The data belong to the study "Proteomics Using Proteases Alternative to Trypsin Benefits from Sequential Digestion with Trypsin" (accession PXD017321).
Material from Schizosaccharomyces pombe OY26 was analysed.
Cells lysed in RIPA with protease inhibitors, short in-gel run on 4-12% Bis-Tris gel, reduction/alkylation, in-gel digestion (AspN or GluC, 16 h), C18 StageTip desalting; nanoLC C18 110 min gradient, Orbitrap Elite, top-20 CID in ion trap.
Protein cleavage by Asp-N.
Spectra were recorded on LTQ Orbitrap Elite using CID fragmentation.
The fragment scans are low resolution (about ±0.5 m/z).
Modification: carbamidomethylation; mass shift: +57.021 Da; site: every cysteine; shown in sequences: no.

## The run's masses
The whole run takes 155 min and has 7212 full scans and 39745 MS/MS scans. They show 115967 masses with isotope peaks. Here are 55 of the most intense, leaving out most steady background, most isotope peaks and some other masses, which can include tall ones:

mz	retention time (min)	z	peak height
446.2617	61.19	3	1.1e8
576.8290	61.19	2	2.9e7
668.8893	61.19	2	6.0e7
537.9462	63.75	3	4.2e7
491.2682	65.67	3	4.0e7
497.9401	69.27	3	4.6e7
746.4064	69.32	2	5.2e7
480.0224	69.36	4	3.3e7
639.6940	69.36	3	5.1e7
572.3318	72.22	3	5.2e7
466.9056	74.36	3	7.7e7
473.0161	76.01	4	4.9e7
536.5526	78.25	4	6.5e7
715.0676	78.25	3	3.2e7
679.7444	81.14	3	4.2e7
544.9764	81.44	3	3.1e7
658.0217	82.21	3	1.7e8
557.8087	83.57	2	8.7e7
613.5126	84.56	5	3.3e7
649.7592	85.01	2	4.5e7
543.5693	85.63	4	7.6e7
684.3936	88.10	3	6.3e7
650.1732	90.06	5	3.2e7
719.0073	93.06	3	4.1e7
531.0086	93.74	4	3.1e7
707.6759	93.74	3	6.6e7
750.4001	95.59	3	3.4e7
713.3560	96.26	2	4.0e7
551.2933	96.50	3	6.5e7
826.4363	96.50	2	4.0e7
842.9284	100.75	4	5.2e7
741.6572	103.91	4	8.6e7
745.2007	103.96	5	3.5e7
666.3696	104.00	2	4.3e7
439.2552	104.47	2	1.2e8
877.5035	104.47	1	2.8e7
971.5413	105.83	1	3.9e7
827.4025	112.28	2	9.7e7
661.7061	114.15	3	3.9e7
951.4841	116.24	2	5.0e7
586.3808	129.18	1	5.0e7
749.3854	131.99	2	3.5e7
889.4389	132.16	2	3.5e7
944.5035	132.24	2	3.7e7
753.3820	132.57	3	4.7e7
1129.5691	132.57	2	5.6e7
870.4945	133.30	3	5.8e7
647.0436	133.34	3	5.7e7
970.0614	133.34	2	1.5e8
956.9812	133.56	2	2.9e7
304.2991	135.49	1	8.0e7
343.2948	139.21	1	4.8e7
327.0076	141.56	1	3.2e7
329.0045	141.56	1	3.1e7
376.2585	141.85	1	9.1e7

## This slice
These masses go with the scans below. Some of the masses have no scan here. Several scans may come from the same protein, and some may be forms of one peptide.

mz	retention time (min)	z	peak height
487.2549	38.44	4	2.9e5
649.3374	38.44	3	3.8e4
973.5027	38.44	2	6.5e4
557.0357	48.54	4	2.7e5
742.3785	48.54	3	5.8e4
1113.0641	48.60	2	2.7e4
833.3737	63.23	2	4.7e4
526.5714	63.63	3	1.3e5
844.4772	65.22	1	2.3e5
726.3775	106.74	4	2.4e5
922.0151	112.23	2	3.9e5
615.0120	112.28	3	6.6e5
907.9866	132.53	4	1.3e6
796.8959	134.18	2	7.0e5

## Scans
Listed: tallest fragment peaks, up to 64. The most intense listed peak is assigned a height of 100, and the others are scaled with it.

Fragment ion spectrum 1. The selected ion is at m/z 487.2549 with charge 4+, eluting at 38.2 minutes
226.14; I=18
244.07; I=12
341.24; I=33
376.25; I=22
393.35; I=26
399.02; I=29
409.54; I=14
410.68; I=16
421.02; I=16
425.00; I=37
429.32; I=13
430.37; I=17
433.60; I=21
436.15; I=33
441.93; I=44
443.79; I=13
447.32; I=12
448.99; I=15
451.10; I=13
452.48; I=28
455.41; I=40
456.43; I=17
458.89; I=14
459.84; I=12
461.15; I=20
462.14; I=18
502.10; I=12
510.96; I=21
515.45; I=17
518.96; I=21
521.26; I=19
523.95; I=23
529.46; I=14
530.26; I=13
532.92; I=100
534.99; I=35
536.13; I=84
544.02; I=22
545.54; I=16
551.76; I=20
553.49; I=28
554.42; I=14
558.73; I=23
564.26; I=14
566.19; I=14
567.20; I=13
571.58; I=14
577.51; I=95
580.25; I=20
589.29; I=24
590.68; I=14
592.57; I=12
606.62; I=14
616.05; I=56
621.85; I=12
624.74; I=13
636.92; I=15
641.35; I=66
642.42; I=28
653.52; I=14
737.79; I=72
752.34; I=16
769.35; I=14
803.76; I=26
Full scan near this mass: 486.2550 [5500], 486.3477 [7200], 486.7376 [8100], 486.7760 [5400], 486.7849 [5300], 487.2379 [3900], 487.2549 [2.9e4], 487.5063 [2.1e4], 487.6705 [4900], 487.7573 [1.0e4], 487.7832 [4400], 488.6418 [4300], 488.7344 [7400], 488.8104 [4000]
Rank 1: TDKKPEVEHLQGENPPK, 99%
Annotation: y2 +PK = 244.07, y3 +P = 341.24, y4 +N = 455.41, y6 +GE = 641.35, y7 +Q = 769.35, y8^2 +L = 441.93, y13^2 = 737.79, y14^3 +K = 534.99, y15^3 +K = 577.51, b9^2 = 532.92, b10^2 +L = 589.29, b11^2 +Q = 653.52, b11^3 = 436.15, b14^2 +GEN = 803.76, b14^3 = 536.13, y6 isotope = 642.42

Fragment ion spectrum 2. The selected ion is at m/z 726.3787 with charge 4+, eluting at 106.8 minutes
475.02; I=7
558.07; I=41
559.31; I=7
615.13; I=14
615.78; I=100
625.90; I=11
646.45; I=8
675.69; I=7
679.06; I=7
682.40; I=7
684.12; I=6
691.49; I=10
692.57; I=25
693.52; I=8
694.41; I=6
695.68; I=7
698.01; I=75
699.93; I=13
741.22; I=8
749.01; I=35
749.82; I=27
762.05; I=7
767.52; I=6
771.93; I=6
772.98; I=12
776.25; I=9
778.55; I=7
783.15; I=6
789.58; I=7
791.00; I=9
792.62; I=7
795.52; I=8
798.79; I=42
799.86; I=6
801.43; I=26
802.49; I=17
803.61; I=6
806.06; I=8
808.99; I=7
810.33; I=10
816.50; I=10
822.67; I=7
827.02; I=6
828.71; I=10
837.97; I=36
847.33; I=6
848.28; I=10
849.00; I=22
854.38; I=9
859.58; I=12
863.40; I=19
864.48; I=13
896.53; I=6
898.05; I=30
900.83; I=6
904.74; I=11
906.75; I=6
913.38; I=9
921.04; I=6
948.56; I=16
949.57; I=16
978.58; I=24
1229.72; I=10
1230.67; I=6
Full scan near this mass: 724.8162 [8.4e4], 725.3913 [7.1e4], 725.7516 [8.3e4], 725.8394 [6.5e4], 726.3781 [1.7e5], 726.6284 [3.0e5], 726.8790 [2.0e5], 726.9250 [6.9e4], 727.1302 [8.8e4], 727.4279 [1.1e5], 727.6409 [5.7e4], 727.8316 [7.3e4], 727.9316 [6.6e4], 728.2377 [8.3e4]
Rank 1: DTRIRIMEVDPGLVETEFSVVRFHG, 99%
Annotation: y7 = 801.43, y8 +F = 948.56, b9^2 = 558.07, b10 +D = 1229.72, b12^2 +PG = 692.57, b13^2 +L = 749.01, b14^2 +V = 798.79, b15^2 +E = 863.40, b16^2 +T = 913.38, b16-18^2 = 904.74, y5 or b10^2 = 615.13, y7 isotope = 802.49, b10 isotope = 1230.67

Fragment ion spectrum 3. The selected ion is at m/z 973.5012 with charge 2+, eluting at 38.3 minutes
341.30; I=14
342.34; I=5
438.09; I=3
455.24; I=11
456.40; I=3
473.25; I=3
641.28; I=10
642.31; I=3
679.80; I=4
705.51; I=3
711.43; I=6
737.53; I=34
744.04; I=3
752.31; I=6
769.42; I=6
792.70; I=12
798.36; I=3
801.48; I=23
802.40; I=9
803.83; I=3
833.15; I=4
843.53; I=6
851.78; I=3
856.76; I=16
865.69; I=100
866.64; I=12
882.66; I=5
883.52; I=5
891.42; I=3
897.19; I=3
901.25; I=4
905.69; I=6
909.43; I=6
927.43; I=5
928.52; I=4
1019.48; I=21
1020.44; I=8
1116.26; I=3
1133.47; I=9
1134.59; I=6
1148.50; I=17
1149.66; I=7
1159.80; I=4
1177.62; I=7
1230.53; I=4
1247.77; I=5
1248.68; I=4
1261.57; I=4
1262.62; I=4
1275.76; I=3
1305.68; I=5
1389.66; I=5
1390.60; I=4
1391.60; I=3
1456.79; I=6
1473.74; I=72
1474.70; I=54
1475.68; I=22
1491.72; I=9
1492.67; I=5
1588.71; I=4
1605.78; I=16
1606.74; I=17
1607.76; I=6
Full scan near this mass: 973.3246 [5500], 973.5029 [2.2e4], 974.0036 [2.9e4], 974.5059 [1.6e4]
The same neutral mass as scan 1, in a different charge state and at about the same time. Recurring here: that scan's y3, y6, y7 and y13^2.
Rank 1: TDKKPEVEHLQGENPPK, 99%
Annotation: y3 +PPK = 341.30, y6 +GEN = 641.28, y7 +Q = 769.42, y9 +HL = 1019.48, y10 +E = 1148.50, y13 +PEV = 1473.74, y13^2 = 737.53, y14^2 +K = 801.48, y15^2 +K = 865.69, b4 = 473.25, b7 +PEV = 798.36, b8 +E = 927.43, b10 +HL = 1177.62, b11 +Q = 1305.68, b13 +GE = 1491.72, b14 +N = 1605.78, y7-17 = 752.31, y11-17 = 1230.53, y13-17 = 1456.79, b8-18 = 909.43, b14-17 = 1588.71, y4 or b4-18 = 455.24, y6 isotope = 642.31, b8 isotope = 928.52, y9 isotope = 1020.44, y13 isotope = 1474.70, b13 isotope = 1492.67, b14 isotope = 1606.74

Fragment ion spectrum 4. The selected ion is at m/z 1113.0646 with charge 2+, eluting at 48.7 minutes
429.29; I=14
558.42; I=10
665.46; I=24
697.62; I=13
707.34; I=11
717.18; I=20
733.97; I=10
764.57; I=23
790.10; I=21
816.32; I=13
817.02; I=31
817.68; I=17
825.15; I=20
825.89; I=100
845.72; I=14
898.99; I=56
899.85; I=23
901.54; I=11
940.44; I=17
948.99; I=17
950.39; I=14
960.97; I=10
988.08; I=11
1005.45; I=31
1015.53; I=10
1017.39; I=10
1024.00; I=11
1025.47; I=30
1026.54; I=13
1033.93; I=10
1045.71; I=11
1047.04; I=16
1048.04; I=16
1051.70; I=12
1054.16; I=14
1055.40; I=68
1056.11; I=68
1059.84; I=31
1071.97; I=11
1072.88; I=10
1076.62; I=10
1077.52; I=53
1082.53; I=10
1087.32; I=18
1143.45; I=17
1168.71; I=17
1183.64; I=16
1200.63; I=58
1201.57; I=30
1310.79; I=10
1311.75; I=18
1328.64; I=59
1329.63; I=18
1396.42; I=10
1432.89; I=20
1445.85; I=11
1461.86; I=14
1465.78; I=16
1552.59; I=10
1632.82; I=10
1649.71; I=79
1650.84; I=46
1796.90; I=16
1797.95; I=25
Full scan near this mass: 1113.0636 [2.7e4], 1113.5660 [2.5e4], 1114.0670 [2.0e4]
Rank 1: DTLVFPSHQGGANHVYRKQA, 99%
Annotation: y5 = 665.46, y6 +V = 764.57, y7 +H = 901.54, y8 +N = 1015.53, y10 +GA = 1143.45, y11 +G = 1200.63, y12 +Q = 1328.64, y13 +H = 1465.78, y14 +S = 1552.59, y15 +P = 1649.71, y15^2 = 825.89, y16 +F = 1796.90, y16^2 = 898.99, y18^2 +LV = 1005.45, y19^2 +T = 1055.40, b4 = 429.29, b9 = 1025.47, b10 +G = 1082.53, b14 = 1461.86, y11-17 = 1183.64, y15-17 = 1632.82, b5-18 = 558.42, b9 isotope = 1026.54, y11 isotope = 1201.57, y12 isotope = 1329.63, y15 isotope = 1650.84

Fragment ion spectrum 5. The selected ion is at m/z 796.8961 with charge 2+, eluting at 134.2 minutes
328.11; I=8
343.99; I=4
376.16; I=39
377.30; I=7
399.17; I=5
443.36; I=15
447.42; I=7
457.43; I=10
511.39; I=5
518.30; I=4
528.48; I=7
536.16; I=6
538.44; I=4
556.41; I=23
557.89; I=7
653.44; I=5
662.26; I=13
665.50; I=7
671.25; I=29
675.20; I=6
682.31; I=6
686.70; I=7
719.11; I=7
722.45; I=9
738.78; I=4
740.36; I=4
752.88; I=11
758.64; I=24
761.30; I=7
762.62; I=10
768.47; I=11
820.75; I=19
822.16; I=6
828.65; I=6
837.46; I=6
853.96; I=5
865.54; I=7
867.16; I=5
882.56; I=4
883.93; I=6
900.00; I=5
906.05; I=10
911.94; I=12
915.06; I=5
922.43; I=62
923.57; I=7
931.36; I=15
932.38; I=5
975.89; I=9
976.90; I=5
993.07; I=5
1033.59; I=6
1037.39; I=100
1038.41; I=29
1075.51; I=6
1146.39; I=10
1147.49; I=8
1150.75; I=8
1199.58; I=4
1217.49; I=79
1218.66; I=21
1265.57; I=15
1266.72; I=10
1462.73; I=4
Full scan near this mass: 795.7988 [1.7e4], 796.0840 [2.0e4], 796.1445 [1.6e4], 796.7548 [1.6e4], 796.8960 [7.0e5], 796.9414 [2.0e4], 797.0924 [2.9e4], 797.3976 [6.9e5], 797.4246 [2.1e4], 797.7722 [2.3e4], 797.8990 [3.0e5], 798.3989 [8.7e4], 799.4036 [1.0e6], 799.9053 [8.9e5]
Rank 1: DVIDLDPYGSAAPFL, 99%
Annotation: y3 +PFL = 376.16, y5 +AA = 518.30, y7 +GS = 662.26, y9 +PY = 922.43, y10 +D = 1037.39, y12 +DL = 1265.57, b3 +DVI = 328.11, b5 +DL = 556.41, b6 +D = 671.25, b7 +P = 768.47, b8 +Y = 931.36, b10 +GS = 1075.51, b11 +A = 1146.39, b12 +A = 1217.49, b12-18 = 1199.58, a7 = 740.36, y3 isotope = 377.30, y9 isotope = 923.57, b8 isotope = 932.38, y10 isotope = 1038.41, b11 isotope = 1147.49, b12 isotope = 1218.66, y12 isotope = 1266.72

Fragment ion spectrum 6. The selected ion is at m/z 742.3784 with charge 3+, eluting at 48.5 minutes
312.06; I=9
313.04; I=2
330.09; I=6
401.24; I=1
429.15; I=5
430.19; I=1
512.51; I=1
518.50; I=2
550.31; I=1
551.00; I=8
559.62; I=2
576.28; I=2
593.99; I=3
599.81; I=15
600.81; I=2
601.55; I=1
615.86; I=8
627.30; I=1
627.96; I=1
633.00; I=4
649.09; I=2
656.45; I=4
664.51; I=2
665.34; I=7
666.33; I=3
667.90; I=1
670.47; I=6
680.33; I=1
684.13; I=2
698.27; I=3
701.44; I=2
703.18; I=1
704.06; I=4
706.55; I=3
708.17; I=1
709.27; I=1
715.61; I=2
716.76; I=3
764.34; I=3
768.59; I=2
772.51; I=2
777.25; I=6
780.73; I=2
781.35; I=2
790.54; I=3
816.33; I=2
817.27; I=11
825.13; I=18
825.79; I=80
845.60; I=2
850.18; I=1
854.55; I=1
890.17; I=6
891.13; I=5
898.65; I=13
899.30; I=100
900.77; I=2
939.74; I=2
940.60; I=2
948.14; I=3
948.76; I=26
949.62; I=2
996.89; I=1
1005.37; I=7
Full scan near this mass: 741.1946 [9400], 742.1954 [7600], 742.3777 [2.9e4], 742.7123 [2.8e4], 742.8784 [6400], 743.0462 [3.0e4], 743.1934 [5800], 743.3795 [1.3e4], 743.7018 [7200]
Same neutral mass as scan 4, in a different charge state and at about the same time. The peaks in common include that scan's b4, y5, y6, y15^2 and y16^2.
Rank 1: DTLVFPSHQGGANHVYRKQA, 99%
Annotation: y5 = 665.34, y6 +V = 764.34, y15^2 = 825.79, y16^2 +F = 899.30, y16^3 = 599.81, y17^2 +V = 948.76, b3 +DTL = 330.09, b4 +V = 429.15, b17^2 = 940.60, b3-18 = 312.06, b4 isotope = 430.19, y5 isotope = 666.33

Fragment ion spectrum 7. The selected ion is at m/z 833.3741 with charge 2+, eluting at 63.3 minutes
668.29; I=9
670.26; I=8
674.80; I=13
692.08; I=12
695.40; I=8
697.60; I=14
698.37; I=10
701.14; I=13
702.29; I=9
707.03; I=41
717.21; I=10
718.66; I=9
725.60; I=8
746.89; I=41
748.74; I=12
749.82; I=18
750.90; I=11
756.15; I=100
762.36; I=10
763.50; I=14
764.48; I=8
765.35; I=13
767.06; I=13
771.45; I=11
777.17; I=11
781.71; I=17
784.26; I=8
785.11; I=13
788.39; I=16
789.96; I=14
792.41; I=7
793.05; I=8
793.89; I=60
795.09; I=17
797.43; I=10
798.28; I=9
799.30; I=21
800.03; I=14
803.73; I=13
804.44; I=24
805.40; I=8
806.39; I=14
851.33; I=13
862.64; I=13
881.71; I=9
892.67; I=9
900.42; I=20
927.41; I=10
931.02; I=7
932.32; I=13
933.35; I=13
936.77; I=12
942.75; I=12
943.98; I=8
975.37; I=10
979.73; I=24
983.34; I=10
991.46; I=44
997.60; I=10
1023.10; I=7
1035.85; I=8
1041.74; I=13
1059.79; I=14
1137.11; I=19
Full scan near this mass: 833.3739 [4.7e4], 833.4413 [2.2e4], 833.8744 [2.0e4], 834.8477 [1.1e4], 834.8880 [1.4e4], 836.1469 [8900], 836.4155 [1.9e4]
Rank 1: DQNSELSQENLTKC, 60% or another sequence or form, 40%
Annotation: b6-17 = 670.26

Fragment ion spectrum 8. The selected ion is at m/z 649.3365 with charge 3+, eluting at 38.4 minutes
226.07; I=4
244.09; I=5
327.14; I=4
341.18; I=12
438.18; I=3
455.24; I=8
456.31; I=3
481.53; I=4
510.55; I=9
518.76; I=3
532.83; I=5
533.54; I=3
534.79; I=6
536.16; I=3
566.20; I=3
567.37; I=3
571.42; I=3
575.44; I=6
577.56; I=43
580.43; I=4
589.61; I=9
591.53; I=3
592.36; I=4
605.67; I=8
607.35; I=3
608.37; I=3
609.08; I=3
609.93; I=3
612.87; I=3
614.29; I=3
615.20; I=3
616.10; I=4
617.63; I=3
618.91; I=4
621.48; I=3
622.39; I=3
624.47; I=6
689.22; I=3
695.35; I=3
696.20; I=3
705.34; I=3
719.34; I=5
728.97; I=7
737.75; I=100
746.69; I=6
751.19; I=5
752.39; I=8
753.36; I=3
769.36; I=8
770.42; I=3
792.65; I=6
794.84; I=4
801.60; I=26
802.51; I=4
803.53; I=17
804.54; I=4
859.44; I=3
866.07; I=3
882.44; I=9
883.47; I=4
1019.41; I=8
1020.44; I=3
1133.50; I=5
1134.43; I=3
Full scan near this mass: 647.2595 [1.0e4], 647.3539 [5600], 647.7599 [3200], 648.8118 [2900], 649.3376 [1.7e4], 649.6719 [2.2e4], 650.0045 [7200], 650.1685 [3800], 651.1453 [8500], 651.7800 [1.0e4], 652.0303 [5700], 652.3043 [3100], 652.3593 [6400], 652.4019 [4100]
Same neutral mass as scan 3, at another charge and at about the same time. Recurring here: scan 3's y3, y7, y9, y13^2 and y14^2.
Rank 1: TDKKPEVEHLQGENPPK, 99%
Annotation: y2 +PK = 244.09, y3 +P = 341.18, y4 +N = 455.24, y7 +QGE = 769.36, y8 +L = 882.44, y9 +H = 1019.41, y9^2 = 510.55, y11^2 +VE = 624.47, y13^2 +PE = 737.75, y14^2 +K = 801.60, y15^3 +K = 577.56, b9^2 = 532.83, b10^2 +L = 589.61, b14^2 = 803.53, y4-17 = 438.18, y7-17 = 752.39, b3-18 = 327.14, y7-17 isotope = 753.36, y8 isotope = 883.47, y9 isotope = 1020.44

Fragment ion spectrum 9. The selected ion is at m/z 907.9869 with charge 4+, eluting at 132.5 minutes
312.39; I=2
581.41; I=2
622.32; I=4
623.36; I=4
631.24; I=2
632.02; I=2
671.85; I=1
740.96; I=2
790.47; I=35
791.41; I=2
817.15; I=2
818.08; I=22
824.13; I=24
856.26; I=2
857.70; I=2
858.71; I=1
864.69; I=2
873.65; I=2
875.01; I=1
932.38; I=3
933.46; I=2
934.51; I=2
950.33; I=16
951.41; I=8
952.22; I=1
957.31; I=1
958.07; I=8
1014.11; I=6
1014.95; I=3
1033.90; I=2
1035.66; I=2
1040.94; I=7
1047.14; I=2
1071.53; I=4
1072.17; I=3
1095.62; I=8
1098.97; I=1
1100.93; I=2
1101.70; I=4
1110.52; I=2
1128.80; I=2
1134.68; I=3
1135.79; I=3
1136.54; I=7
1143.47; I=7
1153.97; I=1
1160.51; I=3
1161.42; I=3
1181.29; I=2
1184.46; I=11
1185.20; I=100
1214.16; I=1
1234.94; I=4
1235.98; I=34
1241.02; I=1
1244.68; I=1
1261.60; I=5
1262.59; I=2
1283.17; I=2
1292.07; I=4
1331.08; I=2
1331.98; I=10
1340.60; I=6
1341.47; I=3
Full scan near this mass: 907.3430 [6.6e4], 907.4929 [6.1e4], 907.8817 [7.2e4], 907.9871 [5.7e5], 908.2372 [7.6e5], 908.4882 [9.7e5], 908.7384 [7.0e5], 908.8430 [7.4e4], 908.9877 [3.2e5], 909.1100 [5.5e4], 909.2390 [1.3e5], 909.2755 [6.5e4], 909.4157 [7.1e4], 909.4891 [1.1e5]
Rank 1: DNVYKNSEPLTPEDIAEVILFALTRRENVVIA, 90%
Annotation: y18^2 = 1014.11, y19^2 +D = 1071.53, y21^2 +PE = 1184.46, y21^3 = 790.47, y22^3 +T = 824.13, y23^2 +L = 1292.07, b8 = 950.33, b10 +PL = 1160.51, b11 +T = 1261.60, b11^2 = 631.24, y22-18^3 = 818.08, b8-18 = 932.38, b10-17 = 1143.47, b8-18 isotope = 933.46, b8 isotope = 951.41, b11 isotope = 1262.59

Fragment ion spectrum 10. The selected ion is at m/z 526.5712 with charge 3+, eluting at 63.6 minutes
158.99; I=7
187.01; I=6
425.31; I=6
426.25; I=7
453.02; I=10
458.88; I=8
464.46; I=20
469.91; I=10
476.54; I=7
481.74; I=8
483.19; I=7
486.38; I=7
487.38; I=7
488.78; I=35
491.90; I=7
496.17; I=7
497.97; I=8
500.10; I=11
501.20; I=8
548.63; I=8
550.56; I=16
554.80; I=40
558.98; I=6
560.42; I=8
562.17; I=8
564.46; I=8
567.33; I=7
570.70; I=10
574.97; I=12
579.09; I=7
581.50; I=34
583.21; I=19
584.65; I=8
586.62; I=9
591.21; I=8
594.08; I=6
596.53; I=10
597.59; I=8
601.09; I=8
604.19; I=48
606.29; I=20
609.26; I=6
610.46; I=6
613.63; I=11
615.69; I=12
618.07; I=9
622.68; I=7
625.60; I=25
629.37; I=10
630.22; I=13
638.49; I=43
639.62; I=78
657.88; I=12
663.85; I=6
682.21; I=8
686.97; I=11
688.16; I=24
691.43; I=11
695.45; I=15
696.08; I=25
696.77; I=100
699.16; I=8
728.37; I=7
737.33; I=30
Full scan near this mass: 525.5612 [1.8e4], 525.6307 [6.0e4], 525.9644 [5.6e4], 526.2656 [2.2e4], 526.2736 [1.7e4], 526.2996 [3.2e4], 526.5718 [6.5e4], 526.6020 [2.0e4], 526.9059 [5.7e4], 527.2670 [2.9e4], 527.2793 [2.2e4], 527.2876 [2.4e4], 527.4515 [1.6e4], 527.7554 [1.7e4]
Rank 1: DANAVMHMNKFHY, 99%
Annotation: y7^2 = 488.78, y9^2 +VM = 604.19, y10^2 +A = 639.62, y11^2 +N = 696.77, b2 +DA = 187.01, b11^2 = 630.22, a2 = 158.99

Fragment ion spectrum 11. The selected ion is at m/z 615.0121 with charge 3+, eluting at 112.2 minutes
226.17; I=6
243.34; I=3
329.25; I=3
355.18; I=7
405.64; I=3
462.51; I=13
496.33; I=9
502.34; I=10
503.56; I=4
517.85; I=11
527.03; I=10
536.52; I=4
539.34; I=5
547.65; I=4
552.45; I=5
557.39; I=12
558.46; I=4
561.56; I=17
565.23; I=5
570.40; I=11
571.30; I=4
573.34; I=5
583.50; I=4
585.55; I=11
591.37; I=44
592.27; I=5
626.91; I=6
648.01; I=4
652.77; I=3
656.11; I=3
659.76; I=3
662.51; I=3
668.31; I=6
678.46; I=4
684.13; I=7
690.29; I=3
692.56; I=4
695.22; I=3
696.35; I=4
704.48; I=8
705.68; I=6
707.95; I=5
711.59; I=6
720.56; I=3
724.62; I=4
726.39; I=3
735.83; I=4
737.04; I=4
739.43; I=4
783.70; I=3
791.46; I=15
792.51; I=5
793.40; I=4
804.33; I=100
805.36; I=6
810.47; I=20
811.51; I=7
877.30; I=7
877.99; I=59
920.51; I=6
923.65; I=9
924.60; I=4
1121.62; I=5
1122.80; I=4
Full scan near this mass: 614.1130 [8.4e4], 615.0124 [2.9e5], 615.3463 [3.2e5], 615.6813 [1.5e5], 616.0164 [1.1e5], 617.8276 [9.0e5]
Rank 1: DLKSIPGVIESLPKEFA, 99%
Annotation: y5 = 591.37, y6 +L = 704.48, y7 +S = 791.46, y8 +E = 920.51, b5 = 557.39, b7 +PG = 711.59, b8 +V = 810.47, b9 +I = 923.65, b9^2 = 462.51, b10^2 +E = 527.03, b11^2 +S = 570.40, b12^2 +L = 626.91, b15^2 +PKE = 804.33, b16^2 +F = 877.99, b16^3 = 585.55, y5-18 = 573.34, b11-18^2 = 561.56, a3 = 329.25, b5 isotope = 558.46, y5 isotope = 592.27, b8 isotope = 811.51, b9 isotope = 924.60

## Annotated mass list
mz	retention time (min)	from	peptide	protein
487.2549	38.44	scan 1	TDKKPEVEHLQGENPPK	cdc48
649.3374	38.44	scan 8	TDKKPEVEHLQGENPPK	cdc48
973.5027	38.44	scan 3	TDKKPEVEHLQGENPPK	cdc48
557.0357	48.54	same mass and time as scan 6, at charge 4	DTLVFPSHQGGANHVYRKQA	SPAC521.03
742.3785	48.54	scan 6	DTLVFPSHQGGANHVYRKQA	SPAC521.03
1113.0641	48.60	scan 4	DTLVFPSHQGGANHVYRKQA	SPAC521.03
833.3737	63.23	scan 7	DQNSELSQENLTKC (uncertain)	trm1, if the peptide is right
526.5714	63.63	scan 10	DANAVMHMNKFHY	trm1
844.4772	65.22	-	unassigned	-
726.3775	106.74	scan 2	DTRIRIMEVDPGLVETEFSVVRFHG	SPAC521.03
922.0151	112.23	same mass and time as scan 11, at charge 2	DLKSIPGVIESLPKEFA	SPAC521.03
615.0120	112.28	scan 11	DLKSIPGVIESLPKEFA	SPAC521.03
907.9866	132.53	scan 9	DNVYKNSEPLTPEDIAEVILFALTRRENVVIA	SPAC521.03
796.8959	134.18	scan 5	DVIDLDPYGSAAPFL	trm1

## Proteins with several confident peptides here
- Scans 2, 4, 6, 9 and 11: 4 peptides of NADP-dependent 3-hydroxy acid dehydrogenase (SPAC521.03, Q9P7B4). These scans cover residues 68-84, 178-202 and 208-259 of its 259 residues.
- Scans 5 and 10: 2 peptides of tRNA (guanine(26)-N(2))-dimethyltransferase (trm1, Q9P804). These scans cover residues 183-210 of its 548 residues. Scan 7 may belong here too.